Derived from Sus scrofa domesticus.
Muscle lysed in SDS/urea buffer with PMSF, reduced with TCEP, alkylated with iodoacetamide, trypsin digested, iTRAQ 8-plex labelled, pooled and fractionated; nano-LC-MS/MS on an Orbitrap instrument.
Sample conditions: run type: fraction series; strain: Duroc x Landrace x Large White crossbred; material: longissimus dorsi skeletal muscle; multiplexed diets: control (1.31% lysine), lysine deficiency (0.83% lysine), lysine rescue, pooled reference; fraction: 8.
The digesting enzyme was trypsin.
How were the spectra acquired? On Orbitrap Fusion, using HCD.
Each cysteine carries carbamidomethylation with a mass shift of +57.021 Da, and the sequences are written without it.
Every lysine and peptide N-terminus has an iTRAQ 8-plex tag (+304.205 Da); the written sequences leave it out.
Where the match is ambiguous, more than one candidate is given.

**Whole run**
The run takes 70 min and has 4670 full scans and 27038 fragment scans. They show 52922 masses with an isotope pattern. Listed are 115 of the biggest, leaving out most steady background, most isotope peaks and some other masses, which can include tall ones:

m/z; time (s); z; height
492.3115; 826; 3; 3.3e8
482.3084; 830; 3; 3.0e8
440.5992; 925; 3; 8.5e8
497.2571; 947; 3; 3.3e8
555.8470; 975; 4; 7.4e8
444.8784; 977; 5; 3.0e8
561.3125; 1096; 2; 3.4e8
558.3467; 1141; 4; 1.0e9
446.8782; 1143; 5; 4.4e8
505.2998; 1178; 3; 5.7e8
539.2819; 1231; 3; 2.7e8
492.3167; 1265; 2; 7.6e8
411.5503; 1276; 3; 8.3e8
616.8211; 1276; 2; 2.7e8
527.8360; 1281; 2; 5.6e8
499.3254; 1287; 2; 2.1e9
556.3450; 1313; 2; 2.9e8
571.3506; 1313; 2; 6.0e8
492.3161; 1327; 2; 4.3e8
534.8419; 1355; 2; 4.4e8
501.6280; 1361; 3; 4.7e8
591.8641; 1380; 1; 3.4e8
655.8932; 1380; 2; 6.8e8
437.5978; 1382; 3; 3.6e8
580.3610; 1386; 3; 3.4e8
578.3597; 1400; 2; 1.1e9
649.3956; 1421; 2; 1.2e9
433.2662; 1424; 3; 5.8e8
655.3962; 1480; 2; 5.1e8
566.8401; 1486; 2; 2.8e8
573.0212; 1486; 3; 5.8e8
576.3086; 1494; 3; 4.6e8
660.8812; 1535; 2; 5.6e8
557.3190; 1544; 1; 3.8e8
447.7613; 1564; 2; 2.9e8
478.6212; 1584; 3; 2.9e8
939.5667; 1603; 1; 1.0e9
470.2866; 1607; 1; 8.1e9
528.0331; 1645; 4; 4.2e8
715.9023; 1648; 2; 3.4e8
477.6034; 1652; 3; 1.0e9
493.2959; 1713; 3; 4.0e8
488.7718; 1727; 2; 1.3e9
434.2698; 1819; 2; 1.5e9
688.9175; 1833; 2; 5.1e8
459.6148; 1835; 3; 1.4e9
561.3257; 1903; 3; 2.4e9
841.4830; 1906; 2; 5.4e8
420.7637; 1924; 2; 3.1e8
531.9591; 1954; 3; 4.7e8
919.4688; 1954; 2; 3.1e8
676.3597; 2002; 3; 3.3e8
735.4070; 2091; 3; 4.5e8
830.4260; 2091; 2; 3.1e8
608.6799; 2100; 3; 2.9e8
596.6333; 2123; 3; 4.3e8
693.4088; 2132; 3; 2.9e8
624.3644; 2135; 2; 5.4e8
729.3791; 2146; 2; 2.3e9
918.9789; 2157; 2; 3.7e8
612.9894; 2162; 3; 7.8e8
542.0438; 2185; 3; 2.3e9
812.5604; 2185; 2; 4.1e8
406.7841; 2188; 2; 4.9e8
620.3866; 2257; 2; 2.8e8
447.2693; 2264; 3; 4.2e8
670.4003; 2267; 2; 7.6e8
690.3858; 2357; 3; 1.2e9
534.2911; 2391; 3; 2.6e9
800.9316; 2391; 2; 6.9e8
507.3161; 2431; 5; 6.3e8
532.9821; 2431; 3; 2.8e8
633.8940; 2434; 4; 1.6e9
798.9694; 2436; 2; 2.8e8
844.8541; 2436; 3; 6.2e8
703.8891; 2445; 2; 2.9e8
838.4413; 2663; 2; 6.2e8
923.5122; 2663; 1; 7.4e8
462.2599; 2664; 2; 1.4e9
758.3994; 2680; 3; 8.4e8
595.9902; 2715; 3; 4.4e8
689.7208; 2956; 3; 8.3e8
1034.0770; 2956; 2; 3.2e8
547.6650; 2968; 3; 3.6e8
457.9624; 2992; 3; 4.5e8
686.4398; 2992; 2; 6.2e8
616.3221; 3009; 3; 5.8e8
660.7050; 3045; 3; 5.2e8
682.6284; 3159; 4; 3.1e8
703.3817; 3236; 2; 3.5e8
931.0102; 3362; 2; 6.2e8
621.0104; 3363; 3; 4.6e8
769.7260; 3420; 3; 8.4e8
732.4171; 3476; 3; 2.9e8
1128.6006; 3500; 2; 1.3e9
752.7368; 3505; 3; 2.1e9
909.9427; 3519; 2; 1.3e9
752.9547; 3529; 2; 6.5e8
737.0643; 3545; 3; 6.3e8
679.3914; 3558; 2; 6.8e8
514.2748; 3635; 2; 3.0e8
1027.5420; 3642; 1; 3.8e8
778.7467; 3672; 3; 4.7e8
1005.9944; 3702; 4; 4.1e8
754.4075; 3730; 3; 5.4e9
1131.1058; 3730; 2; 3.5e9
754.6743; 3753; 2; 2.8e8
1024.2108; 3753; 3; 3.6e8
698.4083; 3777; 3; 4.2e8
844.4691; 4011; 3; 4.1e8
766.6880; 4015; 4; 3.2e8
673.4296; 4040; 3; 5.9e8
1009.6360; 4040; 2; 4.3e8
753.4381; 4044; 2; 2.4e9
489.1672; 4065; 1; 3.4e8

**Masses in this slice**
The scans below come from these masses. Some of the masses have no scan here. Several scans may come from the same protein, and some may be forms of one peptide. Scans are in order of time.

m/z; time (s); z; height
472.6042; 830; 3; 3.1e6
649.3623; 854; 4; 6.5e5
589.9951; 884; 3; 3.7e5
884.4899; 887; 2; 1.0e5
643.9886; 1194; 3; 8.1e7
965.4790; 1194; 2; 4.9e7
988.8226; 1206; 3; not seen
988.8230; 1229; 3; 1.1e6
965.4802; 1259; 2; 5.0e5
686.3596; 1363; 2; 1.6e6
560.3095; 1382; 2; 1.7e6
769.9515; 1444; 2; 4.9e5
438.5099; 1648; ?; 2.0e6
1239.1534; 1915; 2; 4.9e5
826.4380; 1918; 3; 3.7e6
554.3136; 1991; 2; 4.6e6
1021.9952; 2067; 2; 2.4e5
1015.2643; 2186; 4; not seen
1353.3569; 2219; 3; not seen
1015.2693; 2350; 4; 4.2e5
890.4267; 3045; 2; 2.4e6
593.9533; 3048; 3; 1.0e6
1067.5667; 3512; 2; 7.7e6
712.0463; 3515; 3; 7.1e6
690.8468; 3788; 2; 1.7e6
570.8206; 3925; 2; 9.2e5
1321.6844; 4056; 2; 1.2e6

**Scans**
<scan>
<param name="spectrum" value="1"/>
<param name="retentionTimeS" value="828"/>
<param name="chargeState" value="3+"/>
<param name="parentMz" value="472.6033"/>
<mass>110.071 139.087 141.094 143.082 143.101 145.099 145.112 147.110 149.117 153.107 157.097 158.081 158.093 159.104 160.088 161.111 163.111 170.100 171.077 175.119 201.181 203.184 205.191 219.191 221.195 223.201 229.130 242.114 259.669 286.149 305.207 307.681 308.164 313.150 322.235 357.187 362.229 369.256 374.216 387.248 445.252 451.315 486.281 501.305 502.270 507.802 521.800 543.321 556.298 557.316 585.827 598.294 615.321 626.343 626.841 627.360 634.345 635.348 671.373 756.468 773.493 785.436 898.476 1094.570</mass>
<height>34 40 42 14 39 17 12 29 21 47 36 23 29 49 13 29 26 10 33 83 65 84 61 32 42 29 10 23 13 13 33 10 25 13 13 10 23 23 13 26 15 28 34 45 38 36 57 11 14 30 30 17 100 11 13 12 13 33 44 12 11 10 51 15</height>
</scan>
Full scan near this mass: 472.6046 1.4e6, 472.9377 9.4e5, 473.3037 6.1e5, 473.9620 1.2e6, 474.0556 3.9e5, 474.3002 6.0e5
What each peak is: y(1)-NH3 (158.093); y(1) (175.119); y(2)-NH3 (229.130); int. P[Oxidation]GA (242.114); b(2)++ (259.669); y(3)-NH3 (286.149); b(3)-NH3++ (307.681); y(7)++ (308.164); int. P[Oxidation]GAA (313.150); y(4)-NH3 (357.187); b(1) (362.229); y(4) (374.216); y(5) (445.252); b(7)++ (486.281); b(2)-NH3 (501.305); y(6) (502.270); b(8)++ (521.800); b(9)++ (557.316); b(10)++ (585.827); y(7)-NH3 (598.294); y(7) (615.321); b(4)-NH3 (671.373); y(9) (785.436); y(10) (898.476)
Candidates: {"GRP[Oxidation]GLP[Oxidation]GAAGAR": "90%"}

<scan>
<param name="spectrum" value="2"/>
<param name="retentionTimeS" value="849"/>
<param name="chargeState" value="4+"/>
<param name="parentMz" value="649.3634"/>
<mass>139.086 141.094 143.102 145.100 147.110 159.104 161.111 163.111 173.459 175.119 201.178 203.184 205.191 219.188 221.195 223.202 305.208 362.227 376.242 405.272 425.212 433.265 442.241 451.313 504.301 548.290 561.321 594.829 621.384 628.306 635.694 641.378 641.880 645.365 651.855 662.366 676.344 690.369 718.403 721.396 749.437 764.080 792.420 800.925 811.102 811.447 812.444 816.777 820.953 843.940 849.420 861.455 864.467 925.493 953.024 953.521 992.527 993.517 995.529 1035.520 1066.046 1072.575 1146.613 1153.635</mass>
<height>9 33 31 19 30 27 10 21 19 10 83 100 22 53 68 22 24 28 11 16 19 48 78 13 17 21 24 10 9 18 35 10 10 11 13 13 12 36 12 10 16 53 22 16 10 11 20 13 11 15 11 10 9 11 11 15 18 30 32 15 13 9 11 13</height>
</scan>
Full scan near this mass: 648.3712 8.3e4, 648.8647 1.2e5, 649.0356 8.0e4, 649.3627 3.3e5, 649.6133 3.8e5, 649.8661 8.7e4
What each peak is: y(1) (175.119); b(1) (362.227); a(2) (405.272); y(4)-NH3 (425.212); b(2) (433.265); y(4) (442.241); b(3) (504.301); b(4) (561.321); y(9)++ (594.829); y(6) (628.306); y(13)+++ (635.694); y(10)++ (651.855); b(5) (690.369); b(14)+++ (718.403); y(16)+++ (721.396); y(13)++ (953.024); y(13)++ isotope (953.521); y(16)-H2O++ (1072.575); b(16)-NH3++ (1153.635)
Candidates: {"GAAGEP[Oxidation]GKNGAKGEP[Oxidation]GPR": "70%", "other": "30%"}

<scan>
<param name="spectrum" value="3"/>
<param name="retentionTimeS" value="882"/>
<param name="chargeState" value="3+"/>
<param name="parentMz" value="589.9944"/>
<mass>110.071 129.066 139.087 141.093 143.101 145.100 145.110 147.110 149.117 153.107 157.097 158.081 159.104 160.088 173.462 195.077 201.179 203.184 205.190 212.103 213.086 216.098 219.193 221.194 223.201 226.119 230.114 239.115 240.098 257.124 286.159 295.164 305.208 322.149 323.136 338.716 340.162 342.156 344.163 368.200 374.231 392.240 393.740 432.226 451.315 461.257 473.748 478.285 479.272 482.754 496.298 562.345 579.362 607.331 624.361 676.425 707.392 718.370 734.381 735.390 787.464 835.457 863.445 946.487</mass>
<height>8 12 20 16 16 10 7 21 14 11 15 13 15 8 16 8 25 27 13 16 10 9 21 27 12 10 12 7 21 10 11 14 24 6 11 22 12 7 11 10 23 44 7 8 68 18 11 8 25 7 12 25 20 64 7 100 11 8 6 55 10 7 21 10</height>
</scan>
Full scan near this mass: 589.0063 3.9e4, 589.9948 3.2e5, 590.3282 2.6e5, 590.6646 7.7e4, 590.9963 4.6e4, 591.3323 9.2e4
What each peak is: intact tag (305.208); y(3)++ (338.716); b(1) (392.240); y(1) (451.315); b(2) (479.272); y(2)-NH3 (562.345); b(3) (607.331); y(3) (676.425); a(4) (707.392); b(4)-NH3 (718.370); b(4) (735.390); y(4)-NH3 (787.464); a(5) (835.457); b(5) (863.445); b(6)-H2O (946.487)
Candidates: {"SSQQQTQPQK": "99%"}

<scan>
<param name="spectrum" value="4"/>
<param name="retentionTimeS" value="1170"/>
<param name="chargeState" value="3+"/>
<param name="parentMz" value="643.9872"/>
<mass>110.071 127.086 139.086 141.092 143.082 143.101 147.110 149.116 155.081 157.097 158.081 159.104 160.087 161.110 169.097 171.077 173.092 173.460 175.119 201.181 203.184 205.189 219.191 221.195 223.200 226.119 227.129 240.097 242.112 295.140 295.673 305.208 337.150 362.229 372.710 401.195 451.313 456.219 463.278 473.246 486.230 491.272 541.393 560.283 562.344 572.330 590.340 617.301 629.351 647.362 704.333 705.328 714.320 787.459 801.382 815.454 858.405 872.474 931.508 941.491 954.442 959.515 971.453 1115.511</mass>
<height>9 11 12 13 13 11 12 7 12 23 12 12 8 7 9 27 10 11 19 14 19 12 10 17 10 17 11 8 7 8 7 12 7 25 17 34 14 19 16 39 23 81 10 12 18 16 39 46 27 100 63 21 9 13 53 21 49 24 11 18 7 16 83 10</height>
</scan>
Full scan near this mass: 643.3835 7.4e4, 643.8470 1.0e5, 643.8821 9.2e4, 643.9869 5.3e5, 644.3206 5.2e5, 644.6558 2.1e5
What each peak is: int. GP-CO (127.086); int. P[Oxidation]G-CO (143.082); int. GP (155.081); int. VG (157.097); int. PA (169.097); int. P[Oxidation]G (171.077); y(1) (175.119); int. GPA (226.119); int. GPS (242.112); b(1) (362.229); y(8)++ (401.195); y(4)-NH3 (456.219); a(2) (463.278); y(4) (473.246); y(10)++ (486.230); b(2) (491.272); y(5) (560.283); a(3) (562.344); b(3)-H2O (572.330); b(3) (590.340); y(6) (617.301); b(4)-H2O (629.351); b(4) (647.362); y(7) (704.333); a(6) (787.459); y(8) (801.382); b(6) (815.454); y(9) (858.405); b(7) (872.474); a(8) (931.508); b(8)-H2O (941.491); y(10)-NH3 (954.442); b(8) (959.515); y(10) (971.453); y(12) (1115.511)
Candidates: {"GEVGPAGSP[Oxidation]GPSGSP[Oxidation]GQR": "75%", "other": "25%"}

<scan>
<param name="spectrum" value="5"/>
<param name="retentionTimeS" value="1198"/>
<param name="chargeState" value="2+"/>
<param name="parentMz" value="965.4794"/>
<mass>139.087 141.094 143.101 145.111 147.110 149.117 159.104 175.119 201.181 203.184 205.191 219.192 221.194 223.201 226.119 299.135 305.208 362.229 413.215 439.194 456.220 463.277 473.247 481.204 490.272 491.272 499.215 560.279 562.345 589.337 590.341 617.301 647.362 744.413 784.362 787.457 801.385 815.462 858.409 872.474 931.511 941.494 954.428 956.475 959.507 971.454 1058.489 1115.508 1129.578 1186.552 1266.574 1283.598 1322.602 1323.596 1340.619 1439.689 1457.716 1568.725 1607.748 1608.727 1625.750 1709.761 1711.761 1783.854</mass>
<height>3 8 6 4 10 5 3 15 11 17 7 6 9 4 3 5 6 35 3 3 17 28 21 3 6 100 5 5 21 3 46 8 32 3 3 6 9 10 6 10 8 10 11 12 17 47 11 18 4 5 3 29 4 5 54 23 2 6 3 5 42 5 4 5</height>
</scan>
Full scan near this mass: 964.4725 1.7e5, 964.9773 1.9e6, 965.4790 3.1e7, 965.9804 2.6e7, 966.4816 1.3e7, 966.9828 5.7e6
What each peak is: y(1) (175.119); int. GPA (226.119); int. P[Oxidation]GQ (299.135); b(1) (362.229); y(4)-NH3 (456.220); a(2) (463.277); y(4) (473.247); b(2) (491.272); int. P[Oxidation]GPSGS (499.215); y(5) (560.279); a(3) (562.345); b(3) (590.341); y(6) (617.301); b(4) (647.362); b(5) (744.413); y(8)-NH3 (784.362); a(6) (787.457); y(8) (801.385); b(6) (815.462); y(9) (858.409); b(7) (872.474); a(8) (931.511); b(8)-H2O (941.494); y(10)-NH3 (954.428); p-H2O++ (956.475); b(8) (959.507); y(10) (971.454); y(11) (1058.489); y(12) (1115.508); b(10) (1129.578); y(13) (1186.552); y(14)-NH3 (1266.574); y(14) (1283.598); y(15)-H2O (1322.602); y(15)-NH3 (1323.596); y(15) (1340.619); y(16) (1439.689); b(14) (1457.716); y(17) (1568.725)
Candidates: {"GEVGPAGSP[Oxidation]GPSGSP[Oxidation]GQR": "75%", "other": "25%"}

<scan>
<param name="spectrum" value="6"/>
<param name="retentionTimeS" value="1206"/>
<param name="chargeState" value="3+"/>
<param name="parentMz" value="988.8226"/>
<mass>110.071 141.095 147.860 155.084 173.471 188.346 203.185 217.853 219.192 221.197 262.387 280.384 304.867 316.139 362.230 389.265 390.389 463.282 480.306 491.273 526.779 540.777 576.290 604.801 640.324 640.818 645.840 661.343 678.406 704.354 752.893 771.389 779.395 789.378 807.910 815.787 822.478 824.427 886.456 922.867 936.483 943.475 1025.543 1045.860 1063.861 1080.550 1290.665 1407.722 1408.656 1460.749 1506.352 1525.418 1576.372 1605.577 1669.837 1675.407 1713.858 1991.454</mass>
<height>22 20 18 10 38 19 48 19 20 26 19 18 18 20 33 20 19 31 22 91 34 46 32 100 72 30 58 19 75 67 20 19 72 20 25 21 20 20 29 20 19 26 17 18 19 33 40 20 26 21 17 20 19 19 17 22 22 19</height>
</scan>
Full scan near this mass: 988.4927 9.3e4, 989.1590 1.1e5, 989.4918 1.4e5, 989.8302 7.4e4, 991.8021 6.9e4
What each peak is: immonium H (110.071); int. GP (155.084); b(1) (362.230); a(2) (463.282); b(2) (491.273); b(8)++ (540.777); b(9)++ (576.290); b(10)++ (604.801); b(11)++ (640.324); y(11)++ (645.840); b(4) (661.343); y(4) (678.406); b(13)++ (704.354); y(14)++ (779.395); y(15)++ (807.910); y(6) (822.478); b(6) (886.456); b(7) (943.475); b(8) (1080.550); y(11) (1290.665); y(13) (1460.749)
Candidates: {"GEP[Oxidation]GPQGHAGAAGPP[Oxidation]GPP[Oxidation]GSNGSP[Oxidation]GGK": "65%", "other": "35%"}

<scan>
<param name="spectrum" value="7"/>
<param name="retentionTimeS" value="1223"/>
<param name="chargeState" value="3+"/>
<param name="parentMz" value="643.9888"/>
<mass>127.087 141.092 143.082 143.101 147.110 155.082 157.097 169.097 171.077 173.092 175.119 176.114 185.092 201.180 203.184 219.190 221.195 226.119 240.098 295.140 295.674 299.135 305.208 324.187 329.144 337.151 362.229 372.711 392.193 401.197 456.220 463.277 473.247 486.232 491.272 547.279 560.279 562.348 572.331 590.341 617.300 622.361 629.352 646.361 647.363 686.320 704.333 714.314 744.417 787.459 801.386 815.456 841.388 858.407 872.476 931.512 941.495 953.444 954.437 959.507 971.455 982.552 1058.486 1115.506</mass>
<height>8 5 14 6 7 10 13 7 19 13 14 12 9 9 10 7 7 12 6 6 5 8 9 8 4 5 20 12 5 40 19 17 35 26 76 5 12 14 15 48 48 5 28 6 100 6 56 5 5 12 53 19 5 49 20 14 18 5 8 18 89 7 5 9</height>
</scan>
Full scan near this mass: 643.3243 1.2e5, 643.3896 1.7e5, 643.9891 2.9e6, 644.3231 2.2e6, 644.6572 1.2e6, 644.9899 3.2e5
What each peak is: int. GP-CO (127.087); int. P[Oxidation]G-CO (143.082); int. GP (155.082); int. VG (157.097); int. PA (169.097); int. P[Oxidation]G (171.077); y(1) (175.119); int. PS (185.092); int. GPA (226.119); int. P[Oxidation]GQ (299.135); int. AGSP[Oxidation] (329.144); b(1) (362.229); y(8)-H2O++ (392.193); y(8)++ (401.197); y(4)-NH3 (456.220); a(2) (463.277); y(4) (473.247); y(10)++ (486.232); b(2) (491.272); y(5) (560.279); a(3) (562.348); b(3)-H2O (572.331); b(3) (590.341); y(6) (617.300); b(4)-H2O (629.352); b(4) (647.363); y(7)-H2O (686.320); y(7) (704.333); b(5) (744.417); a(6) (787.459); y(8) (801.386); b(6) (815.456); y(9)-NH3 (841.388); y(9) (858.407); b(7) (872.476); a(8) (931.512); b(8)-H2O (941.495); y(10)-H2O (953.444); y(10)-NH3 (954.437); b(8) (959.507); y(10) (971.455); y(11) (1058.486); y(12) (1115.506)
Candidates: {"GEVGPAGSP[Oxidation]GPSGSP[Oxidation]GQR": "75%", "other": "25%"}

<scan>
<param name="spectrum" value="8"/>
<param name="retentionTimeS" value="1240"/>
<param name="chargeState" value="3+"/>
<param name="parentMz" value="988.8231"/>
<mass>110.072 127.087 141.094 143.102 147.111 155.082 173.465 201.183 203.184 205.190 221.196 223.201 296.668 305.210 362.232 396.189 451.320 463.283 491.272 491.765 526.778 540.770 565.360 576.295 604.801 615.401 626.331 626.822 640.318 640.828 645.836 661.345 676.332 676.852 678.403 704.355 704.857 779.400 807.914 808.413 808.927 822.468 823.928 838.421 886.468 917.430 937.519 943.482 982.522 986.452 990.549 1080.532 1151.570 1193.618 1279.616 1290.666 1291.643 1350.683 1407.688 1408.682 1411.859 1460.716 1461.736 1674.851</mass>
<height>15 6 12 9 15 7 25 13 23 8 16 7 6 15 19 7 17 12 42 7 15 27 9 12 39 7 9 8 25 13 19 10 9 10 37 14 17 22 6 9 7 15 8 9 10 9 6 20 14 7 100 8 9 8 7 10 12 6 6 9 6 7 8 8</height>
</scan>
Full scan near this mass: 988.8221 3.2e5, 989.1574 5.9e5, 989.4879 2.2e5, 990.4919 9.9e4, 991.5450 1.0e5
What each peak is: immonium H (110.072); int. GP-CO (127.087); int. GP (155.082); intact tag (305.210); b(1) (362.232); int. P[Oxidation]GPQ (396.189); y(1) (451.320); a(2) (463.283); b(2) (491.272); b(8)++ (540.770); y(3) (565.360); b(9)++ (576.295); b(10)++ (604.801); b(11)++ (640.318); y(11)++ (645.836); b(4) (661.345); y(4) (678.403); b(13)++ (704.355); b(13)++ isotope (704.857); y(14)++ (779.400); y(15)++ (807.914); y(15)++ isotope (808.413); y(6) (822.468); b(6) (886.468); b(7) (943.482); b(8) (1080.532); b(9) (1151.570); y(10) (1193.618); b(11) (1279.616); y(11) (1290.666); b(12) (1350.683); b(13) (1407.688); b(13) isotope (1408.682); y(13) (1460.716)
Candidates: {"GEP[Oxidation]GPQGHAGAAGPP[Oxidation]GPP[Oxidation]GSNGSP[Oxidation]GGK": "70%", "other": "30%"}

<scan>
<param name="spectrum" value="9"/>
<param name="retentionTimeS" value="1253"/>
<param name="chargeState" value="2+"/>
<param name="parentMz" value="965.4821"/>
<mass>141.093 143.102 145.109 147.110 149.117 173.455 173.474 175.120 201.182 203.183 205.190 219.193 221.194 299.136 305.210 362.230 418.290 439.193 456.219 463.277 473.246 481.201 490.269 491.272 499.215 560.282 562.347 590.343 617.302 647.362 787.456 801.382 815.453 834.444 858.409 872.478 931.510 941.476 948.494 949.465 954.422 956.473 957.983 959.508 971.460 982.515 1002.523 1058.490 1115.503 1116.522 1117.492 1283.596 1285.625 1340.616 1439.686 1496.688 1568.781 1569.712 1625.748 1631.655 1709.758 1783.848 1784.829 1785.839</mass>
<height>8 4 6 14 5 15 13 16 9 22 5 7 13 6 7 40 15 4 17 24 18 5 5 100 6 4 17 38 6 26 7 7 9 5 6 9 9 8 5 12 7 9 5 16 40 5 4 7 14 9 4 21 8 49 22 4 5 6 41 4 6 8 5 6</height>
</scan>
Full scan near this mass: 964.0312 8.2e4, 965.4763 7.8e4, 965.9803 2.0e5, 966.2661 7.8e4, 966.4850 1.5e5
What each peak is: y(1) (175.120); int. P[Oxidation]GQ (299.136); intact tag (305.210); b(1) (362.230); y(4)-NH3 (456.219); a(2) (463.277); y(4) (473.246); b(2) (491.272); int. P[Oxidation]GPSGS (499.215); y(5) (560.282); a(3) (562.347); b(3) (590.343); y(6) (617.302); b(4) (647.362); a(6) (787.456); y(8) (801.382); b(6) (815.453); y(9) (858.409); b(7) (872.478); a(8) (931.510); y(10)-NH3 (954.422); p-H2O++ (956.473); b(8) (959.508); y(10) (971.460); y(11) (1058.490); y(12) (1115.503); y(14) (1283.596); y(15) (1340.616); y(16) (1439.686)
Candidates: {"GEVGPAGSP[Oxidation]GPSGSP[Oxidation]GQR": "75%", "other": "25%"}

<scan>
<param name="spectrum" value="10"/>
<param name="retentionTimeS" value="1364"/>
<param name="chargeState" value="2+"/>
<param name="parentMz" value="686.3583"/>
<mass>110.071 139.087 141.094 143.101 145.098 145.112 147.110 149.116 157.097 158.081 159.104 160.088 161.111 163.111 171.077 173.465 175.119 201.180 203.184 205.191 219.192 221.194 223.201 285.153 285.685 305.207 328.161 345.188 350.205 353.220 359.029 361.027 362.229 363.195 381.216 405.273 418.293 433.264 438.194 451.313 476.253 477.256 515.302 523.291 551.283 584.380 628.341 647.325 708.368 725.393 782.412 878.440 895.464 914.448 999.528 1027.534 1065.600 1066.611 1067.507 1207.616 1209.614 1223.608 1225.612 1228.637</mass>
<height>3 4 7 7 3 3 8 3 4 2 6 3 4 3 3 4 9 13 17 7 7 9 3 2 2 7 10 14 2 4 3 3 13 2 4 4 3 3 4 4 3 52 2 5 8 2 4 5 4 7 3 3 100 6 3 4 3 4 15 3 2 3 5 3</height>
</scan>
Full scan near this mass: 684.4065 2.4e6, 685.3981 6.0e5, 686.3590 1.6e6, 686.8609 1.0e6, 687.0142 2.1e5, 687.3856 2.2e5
What each peak is: int. P[Oxidation]G (171.077); y(1) (175.119); y(3)-NH3 (328.161); y(3) (345.188); b(1) (362.229); y(7)++ (363.195); int. P[Oxidation]GPP[Oxidation]G (438.194); b(2) (477.256); y(5) (515.302); int. P[Oxidation]GPP[Oxidation]GI (551.283); y(6) (628.341); b(4) (647.325); y(7)-NH3 (708.368); y(7) (725.393); y(8) (782.412); y(9)-NH3 (878.440); y(9) (895.464); b(7) (914.448); b(8) (1027.534)
Candidates: {"GDP[Oxidation]GPP[Oxidation]GIP[Oxidation]GR": "75%", "other": "25%"}

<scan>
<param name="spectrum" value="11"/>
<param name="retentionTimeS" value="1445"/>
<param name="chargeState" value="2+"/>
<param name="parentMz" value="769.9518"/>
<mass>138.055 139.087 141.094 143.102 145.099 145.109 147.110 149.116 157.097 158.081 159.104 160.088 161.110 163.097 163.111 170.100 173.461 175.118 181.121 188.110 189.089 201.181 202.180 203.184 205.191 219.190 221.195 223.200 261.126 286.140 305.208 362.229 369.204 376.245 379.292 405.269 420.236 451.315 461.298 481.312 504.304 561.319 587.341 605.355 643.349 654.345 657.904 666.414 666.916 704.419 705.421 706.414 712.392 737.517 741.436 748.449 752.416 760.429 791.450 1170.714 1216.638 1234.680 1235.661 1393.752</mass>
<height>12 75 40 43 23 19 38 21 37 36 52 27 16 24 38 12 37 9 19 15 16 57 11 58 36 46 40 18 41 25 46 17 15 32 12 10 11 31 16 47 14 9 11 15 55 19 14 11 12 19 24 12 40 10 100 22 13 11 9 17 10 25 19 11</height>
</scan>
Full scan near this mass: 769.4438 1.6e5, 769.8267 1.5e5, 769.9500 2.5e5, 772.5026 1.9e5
What each peak is: b(1) (376.245); y(1) (451.315); b(2) (504.304); b(3)-H2O (587.341); b(3) (605.355); b(4) (704.419); y(4) (748.449); b(5) (791.450)
Candidates: {"AQTVSPAEK": "75%", "other": "25%"}

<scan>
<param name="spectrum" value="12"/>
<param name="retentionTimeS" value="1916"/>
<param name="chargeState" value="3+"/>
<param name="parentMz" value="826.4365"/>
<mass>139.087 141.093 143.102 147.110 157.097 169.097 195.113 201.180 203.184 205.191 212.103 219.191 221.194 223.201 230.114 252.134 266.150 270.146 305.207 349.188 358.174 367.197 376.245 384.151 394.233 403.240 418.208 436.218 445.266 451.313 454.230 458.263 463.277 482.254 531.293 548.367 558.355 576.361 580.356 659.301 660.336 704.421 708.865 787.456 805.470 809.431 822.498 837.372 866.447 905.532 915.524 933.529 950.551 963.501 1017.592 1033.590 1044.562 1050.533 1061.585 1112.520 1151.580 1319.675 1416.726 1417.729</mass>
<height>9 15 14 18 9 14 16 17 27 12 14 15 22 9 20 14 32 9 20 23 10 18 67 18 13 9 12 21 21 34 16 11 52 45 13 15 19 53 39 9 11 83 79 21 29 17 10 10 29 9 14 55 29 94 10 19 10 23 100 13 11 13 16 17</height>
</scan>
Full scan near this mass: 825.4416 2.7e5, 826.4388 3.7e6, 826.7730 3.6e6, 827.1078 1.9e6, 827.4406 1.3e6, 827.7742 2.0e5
What each peak is: int. PA (169.097); int. PP (195.113); int. PGG (212.103); int. QT (230.114); int. PPA (266.150); int. PPAT (367.197); b(1) (376.245); int. PGGGD (384.151); b(2)-H2O (445.266); y(1) (451.313); int. PPATS (454.230); b(2) (463.277); y(7)++ (482.254); a(3) (548.367); b(3)-H2O (558.355); b(3) (576.361); y(2) (580.356); y(11)++ (660.336); b(4) (704.421); y(12)++ (708.865); b(5)-H2O (787.456); b(5) (805.470); y(5) (809.431); y(6) (866.447); a(6) (905.532); b(6)-H2O (915.524); b(6) (933.529); y(7) (963.501); a(7) (1033.590); b(7)-NH3 (1044.562); y(8) (1050.533); b(7) (1061.585); y(9) (1151.580); y(11) (1319.675); y(12) (1416.726); y(12) isotope (1417.729)
Candidates: {"ASLQTQQPPATSPGGGDEK": "99%"}

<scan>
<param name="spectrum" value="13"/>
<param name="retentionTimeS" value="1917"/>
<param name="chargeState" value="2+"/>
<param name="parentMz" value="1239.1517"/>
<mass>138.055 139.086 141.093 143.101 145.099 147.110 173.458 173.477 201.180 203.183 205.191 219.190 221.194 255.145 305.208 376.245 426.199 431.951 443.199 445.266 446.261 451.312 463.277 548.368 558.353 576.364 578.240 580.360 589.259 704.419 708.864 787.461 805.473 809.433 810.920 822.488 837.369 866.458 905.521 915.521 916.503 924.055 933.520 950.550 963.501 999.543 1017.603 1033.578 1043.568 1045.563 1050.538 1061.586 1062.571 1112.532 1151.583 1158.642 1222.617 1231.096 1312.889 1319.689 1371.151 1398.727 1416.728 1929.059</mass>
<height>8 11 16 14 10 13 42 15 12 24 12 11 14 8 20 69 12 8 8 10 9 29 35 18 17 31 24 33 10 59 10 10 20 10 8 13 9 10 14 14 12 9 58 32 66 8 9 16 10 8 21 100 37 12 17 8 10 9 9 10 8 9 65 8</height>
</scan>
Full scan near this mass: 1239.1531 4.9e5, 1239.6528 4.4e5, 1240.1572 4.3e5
The same neutral mass as scan 12, at another charge and at about the same time. Shared peaks include scan 12's y(5), y(6), y(7), y(8), y(9), y(11), y(12) and y(12)++.
What each peak is: b(1) (376.245); b(2)-H2O (445.266); y(1) (451.312); b(2) (463.277); a(3) (548.368); b(3)-H2O (558.353); b(3) (576.364); y(2) (580.360); b(4) (704.419); y(12)++ (708.864); b(5)-H2O (787.461); b(5) (805.473); y(5) (809.433); y(6) (866.458); b(6)-H2O (915.521); b(6)-NH3 (916.503); b(6) (933.520); y(7) (963.501); b(7)-H2O (1043.568); y(8) (1050.538); b(7) (1061.586); y(9) (1151.583); b(8) (1158.642); y(10) (1222.617); y(11) (1319.689); y(12)-H2O (1398.727); y(12) (1416.728)
Candidates: {"ASLQTQQPPATSPGGGDEK": "99%"}

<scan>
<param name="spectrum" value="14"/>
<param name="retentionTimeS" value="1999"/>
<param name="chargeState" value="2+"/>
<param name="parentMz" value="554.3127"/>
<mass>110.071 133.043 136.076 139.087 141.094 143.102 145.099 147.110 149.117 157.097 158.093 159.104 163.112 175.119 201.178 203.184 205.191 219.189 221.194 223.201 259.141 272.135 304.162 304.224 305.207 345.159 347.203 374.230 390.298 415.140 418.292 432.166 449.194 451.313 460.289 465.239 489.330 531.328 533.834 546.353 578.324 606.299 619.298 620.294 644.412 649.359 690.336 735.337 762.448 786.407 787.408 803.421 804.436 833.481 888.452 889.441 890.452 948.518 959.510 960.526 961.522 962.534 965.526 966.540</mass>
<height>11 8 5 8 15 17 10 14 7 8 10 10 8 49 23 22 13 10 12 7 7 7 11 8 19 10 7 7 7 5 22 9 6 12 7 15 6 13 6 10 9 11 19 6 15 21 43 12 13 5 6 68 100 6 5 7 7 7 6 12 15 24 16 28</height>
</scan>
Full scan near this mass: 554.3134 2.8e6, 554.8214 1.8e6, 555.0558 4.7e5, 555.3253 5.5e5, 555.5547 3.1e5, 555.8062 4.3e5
What each peak is: immonium C(cam) (133.043); y(1)-NH3 (158.093); y(1) (175.119); y(2)-NH3 (272.135); a(1) (390.298); b(1) (418.292); y(3)-NH3 (432.166); y(3) (449.194); b(2) (489.330); b(3) (546.353); y(5) (619.298); y(6) (690.336)
Candidates: {"IAGLCNR": "90%"}
Probably co-isolated: CLALATR (2+), giving y(3) (347.203); y(4) (460.289); y(5) (531.328); b(2) (578.324); y(6) (644.412); b(4) (762.448); b(5) (833.481)

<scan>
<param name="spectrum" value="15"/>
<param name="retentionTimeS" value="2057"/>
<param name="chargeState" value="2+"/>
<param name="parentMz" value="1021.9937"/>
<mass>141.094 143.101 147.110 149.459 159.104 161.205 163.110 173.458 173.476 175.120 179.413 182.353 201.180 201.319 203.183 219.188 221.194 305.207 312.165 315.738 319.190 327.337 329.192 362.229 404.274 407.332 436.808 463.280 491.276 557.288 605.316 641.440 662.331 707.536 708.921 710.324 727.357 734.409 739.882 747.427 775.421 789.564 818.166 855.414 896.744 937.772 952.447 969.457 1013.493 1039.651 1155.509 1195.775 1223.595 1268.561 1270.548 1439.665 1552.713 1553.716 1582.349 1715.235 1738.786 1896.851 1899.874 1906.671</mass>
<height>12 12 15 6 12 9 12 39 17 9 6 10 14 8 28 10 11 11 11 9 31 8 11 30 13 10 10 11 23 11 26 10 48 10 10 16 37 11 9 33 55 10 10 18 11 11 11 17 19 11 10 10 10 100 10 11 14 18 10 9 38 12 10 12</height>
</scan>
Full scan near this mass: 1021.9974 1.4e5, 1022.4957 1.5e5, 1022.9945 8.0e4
What each peak is: y(1) (175.120); y(3)-NH3 (312.165); y(3) (329.192); b(1) (362.229); a(2) (463.280); b(2) (491.276); y(5) (557.288); b(3) (605.316); b(4) (662.331); y(7)-NH3 (710.324); y(7) (727.357); a(5) (747.427); b(5) (775.421); y(9) (855.414); y(10) (969.457); p-NH3++ (1013.493); y(12) (1155.509); y(13) (1268.561); y(16) (1552.713); y(16) isotope (1553.716)
Candidates: {"GENGLP[Oxidation]GENGAP[Oxidation]GPMGPR": "70%", "other": "30%"}

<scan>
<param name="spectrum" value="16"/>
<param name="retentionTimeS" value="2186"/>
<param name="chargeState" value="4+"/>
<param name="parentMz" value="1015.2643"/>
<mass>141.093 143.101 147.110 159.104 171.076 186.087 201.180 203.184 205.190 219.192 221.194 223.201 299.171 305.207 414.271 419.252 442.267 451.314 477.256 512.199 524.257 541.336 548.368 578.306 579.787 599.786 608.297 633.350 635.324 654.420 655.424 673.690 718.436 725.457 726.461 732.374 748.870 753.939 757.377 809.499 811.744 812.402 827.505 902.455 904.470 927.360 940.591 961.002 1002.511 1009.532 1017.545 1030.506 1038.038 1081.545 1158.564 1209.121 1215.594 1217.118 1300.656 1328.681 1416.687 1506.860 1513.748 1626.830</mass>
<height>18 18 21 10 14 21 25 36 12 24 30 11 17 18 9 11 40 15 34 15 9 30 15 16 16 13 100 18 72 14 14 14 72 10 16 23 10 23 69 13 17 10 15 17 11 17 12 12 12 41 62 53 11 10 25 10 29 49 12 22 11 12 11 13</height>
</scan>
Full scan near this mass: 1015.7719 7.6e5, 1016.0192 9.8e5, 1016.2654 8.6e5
What each peak is: int. QGL (299.171); y(1) (451.314); b(2) (477.256); y(2) (548.368); b(3) (578.306); b(4) (635.324); y(4) (718.436); b(5) (732.374); y(9)++ (753.939); b(7) (902.455); a(8) (1002.511); y(7) (1017.545); b(8) (1030.506); b(9) (1158.564); b(10) (1215.594); b(11) (1328.681); y(9) (1506.860); b(13) (1513.748); b(14) (1626.830)
Candidates: {"GDTGPP[Oxidation]GQQGLQGLP[Oxidation]GTSGPP[Oxidation]GENGKP[Oxidation]GEP[Oxidation]GPK": "65%", "other": "35%"}

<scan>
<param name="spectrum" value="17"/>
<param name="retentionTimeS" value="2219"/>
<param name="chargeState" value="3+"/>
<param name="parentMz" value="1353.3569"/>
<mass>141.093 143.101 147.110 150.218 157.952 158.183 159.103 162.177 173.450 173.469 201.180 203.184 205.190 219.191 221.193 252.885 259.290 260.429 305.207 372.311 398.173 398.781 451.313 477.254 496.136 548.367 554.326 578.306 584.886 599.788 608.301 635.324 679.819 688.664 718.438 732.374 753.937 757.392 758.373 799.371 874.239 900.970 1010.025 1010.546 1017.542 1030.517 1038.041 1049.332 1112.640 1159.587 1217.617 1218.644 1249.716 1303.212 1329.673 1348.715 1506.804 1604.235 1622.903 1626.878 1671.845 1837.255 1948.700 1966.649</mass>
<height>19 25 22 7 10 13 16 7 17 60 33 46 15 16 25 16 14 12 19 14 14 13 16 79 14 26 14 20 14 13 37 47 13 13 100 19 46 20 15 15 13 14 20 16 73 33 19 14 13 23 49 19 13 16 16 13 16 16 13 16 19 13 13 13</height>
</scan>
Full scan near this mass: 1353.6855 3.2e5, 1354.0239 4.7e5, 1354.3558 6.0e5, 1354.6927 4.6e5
What each peak is: intact tag (305.207); y(1) (451.313); b(2) (477.254); y(2) (548.367); b(3) (578.306); b(4) (635.324); y(4) (718.438); b(5) (732.374); y(9)++ (753.937); y(7) (1017.542); b(8) (1030.517)
Candidates: {"GDTGPP[Oxidation]GQQGLQGLP[Oxidation]GTSGPP[Oxidation]GENGKP[Oxidation]GEP[Oxidation]GPK": "35%", "other": "65%"}

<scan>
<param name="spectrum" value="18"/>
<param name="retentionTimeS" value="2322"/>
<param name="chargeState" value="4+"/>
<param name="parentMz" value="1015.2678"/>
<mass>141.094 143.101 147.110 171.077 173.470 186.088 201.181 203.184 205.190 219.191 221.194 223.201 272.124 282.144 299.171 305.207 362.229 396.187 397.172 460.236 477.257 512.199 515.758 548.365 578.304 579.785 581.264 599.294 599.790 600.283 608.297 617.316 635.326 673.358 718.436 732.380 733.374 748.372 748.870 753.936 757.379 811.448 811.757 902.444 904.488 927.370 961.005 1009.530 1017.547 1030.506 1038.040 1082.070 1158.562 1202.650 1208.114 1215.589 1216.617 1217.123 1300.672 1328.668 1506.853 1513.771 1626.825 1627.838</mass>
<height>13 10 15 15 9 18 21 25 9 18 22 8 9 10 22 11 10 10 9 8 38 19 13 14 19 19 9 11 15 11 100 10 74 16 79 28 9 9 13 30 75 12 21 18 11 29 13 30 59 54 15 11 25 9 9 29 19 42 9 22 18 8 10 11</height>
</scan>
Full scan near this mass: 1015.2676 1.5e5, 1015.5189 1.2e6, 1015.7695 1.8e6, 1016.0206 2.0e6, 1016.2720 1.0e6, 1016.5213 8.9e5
What each peak is: int. P[Oxidation]G (171.077); int. GQ (186.088); int. P[Oxidation]GT (272.124); int. QGL (299.171); b(1) (362.229); int. PP[Oxidation]GQ (396.187); int. PP[Oxidation]GE (397.172); b(2) (477.257); y(2) (548.365); b(3) (578.304); int. PP[Oxidation]GQQG (581.264); b(4)-H2O (617.316); b(4) (635.326); y(4) (718.436); b(5) (732.380); y(9)++ (753.936); b(7) (902.444); y(6) (904.488); y(7) (1017.547); b(8) (1030.506); b(9) (1158.562); y(19)-NH3++ (1208.114); b(10) (1215.589); y(19)++ (1216.617); y(19)++ isotope (1217.123); a(11) (1300.672); b(11) (1328.668); y(9) (1506.853); b(14) (1626.825); b(14) isotope (1627.838)
Candidates: {"GDTGPP[Oxidation]GQQGLQGLP[Oxidation]GTSGPP[Oxidation]GENGKP[Oxidation]GEP[Oxidation]GPK": "60%", "other": "40%"}

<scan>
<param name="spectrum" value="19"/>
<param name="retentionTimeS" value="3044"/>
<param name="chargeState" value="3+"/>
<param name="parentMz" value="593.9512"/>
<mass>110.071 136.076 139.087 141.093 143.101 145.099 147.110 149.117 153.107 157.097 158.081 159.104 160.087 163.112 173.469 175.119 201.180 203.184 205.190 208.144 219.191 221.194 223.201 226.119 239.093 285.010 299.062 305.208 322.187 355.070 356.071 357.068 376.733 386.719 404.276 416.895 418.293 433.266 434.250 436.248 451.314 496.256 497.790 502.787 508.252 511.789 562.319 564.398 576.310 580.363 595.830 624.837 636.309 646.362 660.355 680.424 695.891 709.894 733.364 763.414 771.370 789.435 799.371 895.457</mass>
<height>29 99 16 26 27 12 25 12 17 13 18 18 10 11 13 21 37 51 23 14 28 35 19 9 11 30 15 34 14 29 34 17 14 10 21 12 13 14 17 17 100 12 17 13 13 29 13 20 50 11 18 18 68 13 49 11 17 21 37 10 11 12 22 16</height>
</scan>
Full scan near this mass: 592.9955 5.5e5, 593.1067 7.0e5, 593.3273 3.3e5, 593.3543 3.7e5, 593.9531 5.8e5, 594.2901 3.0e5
What each peak is: immonium Y (136.076); y(1) (175.119); y(3)++ (226.119); y(2) (322.187); b(1) (434.250); y(4) (508.252); b(3) (636.309); y(6) (733.364); b(4) (799.371)
Candidates: {"ESDYFTPQGEFR": "99%"}

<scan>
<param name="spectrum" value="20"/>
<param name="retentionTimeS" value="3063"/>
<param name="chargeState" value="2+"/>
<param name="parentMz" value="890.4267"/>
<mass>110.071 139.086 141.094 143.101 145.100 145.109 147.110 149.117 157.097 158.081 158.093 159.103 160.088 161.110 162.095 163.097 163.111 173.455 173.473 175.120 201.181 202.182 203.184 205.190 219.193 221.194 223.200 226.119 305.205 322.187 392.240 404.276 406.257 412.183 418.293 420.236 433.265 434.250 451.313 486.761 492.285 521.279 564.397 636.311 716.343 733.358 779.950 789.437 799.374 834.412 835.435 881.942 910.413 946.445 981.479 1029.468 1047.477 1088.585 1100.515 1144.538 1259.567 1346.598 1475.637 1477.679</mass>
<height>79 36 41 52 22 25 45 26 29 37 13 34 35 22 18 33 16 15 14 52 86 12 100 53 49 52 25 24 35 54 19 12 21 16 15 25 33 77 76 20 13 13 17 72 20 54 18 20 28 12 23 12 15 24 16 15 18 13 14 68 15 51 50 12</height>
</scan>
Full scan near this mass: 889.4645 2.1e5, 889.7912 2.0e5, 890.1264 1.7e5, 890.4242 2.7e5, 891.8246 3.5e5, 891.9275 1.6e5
The same neutral mass as scan 19, at another charge and at about the same time. Recurring here: that scan's b(1), b(3), b(4), y(1), y(2) and y(6).
What each peak is: y(1)-NH3 (158.093); y(1) (175.120); y(2) (322.187); a(1) (406.257); int. YFT (412.183); b(1) (434.250); b(2) (521.279); b(3) (636.311); y(6)-NH3 (716.343); y(6) (733.358); b(4) (799.374); y(7) (834.412); b(5) (946.445); y(8) (981.479); b(6)-H2O (1029.468); b(6) (1047.477); b(7) (1144.538); y(10) (1259.567); y(11) (1346.598)
Candidates: {"ESDYFTPQGEFR": "99%"}

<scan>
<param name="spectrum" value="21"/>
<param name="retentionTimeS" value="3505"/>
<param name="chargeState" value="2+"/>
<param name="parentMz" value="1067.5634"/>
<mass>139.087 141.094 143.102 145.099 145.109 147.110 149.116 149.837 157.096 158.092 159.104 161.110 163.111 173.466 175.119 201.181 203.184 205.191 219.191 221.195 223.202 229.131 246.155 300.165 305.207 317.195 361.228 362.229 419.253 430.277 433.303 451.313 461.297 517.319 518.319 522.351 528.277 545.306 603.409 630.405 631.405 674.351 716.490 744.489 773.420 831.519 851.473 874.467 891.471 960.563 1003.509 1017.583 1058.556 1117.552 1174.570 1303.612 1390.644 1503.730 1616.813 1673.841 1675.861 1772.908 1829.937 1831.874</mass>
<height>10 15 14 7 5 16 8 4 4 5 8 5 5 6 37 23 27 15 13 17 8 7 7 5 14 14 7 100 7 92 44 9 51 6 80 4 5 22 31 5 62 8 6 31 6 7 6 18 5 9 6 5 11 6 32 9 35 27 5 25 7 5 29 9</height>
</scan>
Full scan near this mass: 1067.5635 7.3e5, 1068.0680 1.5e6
What each peak is: int. VG (157.096); y(1)-NH3 (158.092); y(1) (175.119); y(2)-NH3 (229.131); y(2) (246.155); y(3)-NH3 (300.165); y(3) (317.195); b(1) (362.229); y(4) (430.277); a(2) (433.303); b(2) (461.297); b(3) (518.319); y(5)-NH3 (528.277); y(5) (545.306); a(4) (603.409); b(4) (631.405); y(6) (674.351); b(5) (744.489); y(7) (773.420); b(6) (831.519); y(8) (874.467); b(7) (960.563); y(9) (1003.509); b(8) (1017.583); p-H2O++ (1058.556); y(10) (1117.552); y(11) (1174.570); y(12) (1303.612); y(13) (1390.644); y(14) (1503.730); y(15) (1616.813); y(16) (1673.841); y(17) (1772.908)
Candidates: {"GVGIISEGNETVEDIAAR": "99%"}

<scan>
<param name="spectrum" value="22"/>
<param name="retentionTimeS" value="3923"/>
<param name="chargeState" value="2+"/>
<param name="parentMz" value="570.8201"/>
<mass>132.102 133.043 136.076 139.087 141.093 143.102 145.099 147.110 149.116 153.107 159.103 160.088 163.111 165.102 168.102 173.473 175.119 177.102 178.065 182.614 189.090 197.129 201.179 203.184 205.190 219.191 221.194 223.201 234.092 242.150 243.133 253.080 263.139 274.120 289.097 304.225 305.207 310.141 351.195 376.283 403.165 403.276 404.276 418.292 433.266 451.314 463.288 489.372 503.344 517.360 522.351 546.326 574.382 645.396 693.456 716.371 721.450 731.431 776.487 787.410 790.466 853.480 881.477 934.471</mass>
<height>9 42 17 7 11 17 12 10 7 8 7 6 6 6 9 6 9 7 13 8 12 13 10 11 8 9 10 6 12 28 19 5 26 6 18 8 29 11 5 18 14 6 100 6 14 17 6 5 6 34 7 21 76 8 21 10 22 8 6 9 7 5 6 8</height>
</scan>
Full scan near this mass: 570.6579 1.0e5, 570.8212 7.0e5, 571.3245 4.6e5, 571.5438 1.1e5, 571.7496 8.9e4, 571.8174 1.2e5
What each peak is: y(1) (132.102); immonium C(cam) (133.043); y(2)-NH3 (243.133); intact tag (305.207); a(1) (376.283); y(3)-NH3 (403.165); b(1) (404.276); b(2) (517.360); b(3) (574.382); a(4) (693.456); b(4) (721.450); a(5) (853.480); b(5) (881.477)
Candidates: {"VLGFCQL": "98%"}

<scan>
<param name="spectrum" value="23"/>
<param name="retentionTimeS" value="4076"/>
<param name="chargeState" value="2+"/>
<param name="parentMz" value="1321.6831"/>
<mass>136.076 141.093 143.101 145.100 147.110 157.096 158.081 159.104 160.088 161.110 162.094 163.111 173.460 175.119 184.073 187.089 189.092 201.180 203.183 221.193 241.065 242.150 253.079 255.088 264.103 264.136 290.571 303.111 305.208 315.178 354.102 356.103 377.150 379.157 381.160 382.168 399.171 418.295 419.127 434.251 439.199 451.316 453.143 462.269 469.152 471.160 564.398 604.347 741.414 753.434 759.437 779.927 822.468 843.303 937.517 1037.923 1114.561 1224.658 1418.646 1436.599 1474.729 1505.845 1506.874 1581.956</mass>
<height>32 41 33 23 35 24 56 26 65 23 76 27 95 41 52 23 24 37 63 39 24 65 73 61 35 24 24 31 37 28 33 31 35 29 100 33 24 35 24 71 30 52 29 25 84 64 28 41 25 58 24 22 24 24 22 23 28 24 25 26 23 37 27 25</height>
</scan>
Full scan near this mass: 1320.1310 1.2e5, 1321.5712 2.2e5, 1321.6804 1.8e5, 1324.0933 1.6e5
What each peak is: none made
Candidates: unknown

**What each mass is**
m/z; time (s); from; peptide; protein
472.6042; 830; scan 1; GRP[Oxidation]GLP[Oxidation]GAAGAR; COL3A1
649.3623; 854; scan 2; GAAGEP[Oxidation]GKNGAKGEP[Oxidation]GPR (uncertain); COL3A1, if the peptide is right
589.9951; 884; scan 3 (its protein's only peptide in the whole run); SSQQQTQPQK; CCAR1 (rests on one peptide)
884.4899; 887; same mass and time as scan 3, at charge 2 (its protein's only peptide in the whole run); SSQQQTQPQK; CCAR1 (rests on one peptide)
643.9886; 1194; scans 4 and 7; GEVGPAGSP[Oxidation]GPSGSP[Oxidation]GQR (uncertain); COL3A1, if the peptide is right
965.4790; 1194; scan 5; GEVGPAGSP[Oxidation]GPSGSP[Oxidation]GQR (uncertain); COL3A1, if the peptide is right
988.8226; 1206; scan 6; GEP[Oxidation]GPQGHAGAAGPP[Oxidation]GPP[Oxidation]GSNGSP[Oxidation]GGK (uncertain); COL3A1, if the peptide is right
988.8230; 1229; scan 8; GEP[Oxidation]GPQGHAGAAGPP[Oxidation]GPP[Oxidation]GSNGSP[Oxidation]GGK (uncertain); COL3A1, if the peptide is right
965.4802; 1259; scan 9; GEVGPAGSP[Oxidation]GPSGSP[Oxidation]GQR (uncertain); COL3A1, if the peptide is right
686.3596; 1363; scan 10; GDP[Oxidation]GPP[Oxidation]GIP[Oxidation]GR (uncertain); COL3A1, if the peptide is right
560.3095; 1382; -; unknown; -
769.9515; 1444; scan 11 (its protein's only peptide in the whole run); AQTVSPAEK (uncertain); FSCN1, if the peptide is right (rests on one peptide)
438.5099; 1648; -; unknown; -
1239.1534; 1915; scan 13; ASLQTQQPPATSPGGGDEK; PSMD2
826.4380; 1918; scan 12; ASLQTQQPPATSPGGGDEK; PSMD2
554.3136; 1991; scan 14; IAGLCNR; ATP1A2 (or a close relative)
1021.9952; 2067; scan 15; GENGLP[Oxidation]GENGAP[Oxidation]GPMGPR (uncertain); COL3A1, if the peptide is right
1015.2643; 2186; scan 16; GDTGPP[Oxidation]GQQGLQGLP[Oxidation]GTSGPP[Oxidation]GENGKP[Oxidation]GEP[Oxidation]GPK (uncertain); COL3A1, if the peptide is right
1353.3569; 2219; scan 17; GDTGPP[Oxidation]GQQGLQGLP[Oxidation]GTSGPP[Oxidation]GENGKP[Oxidation]GEP[Oxidation]GPK (only a guess); COL3A1, if the peptide is right
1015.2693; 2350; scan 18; GDTGPP[Oxidation]GQQGLQGLP[Oxidation]GTSGPP[Oxidation]GENGKP[Oxidation]GEP[Oxidation]GPK (uncertain); COL3A1, if the peptide is right
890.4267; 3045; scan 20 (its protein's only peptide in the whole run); ESDYFTPQGEFR; STT3B (rests on one peptide)
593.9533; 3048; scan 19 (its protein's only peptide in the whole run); ESDYFTPQGEFR; STT3B (rests on one peptide)
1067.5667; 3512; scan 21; GVGIISEGNETVEDIAAR; ATP1A2 (or a close relative)
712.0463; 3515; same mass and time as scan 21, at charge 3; GVGIISEGNETVEDIAAR; ATP1A2 (or a close relative)
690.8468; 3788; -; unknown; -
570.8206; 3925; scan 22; VLGFCQL; ATP1A2 (or a close relative)
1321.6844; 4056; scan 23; unknown; -

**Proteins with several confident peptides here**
- Scans 14, 21 and 22: 3 peptides of Sodium/potassium-transporting ATPase subunit alpha-2 (ATP1A2, D2WKD8). These scans cover residues 422-428, 549-555 and 627-644 of its 1020 residues. Each could also come from a close relative.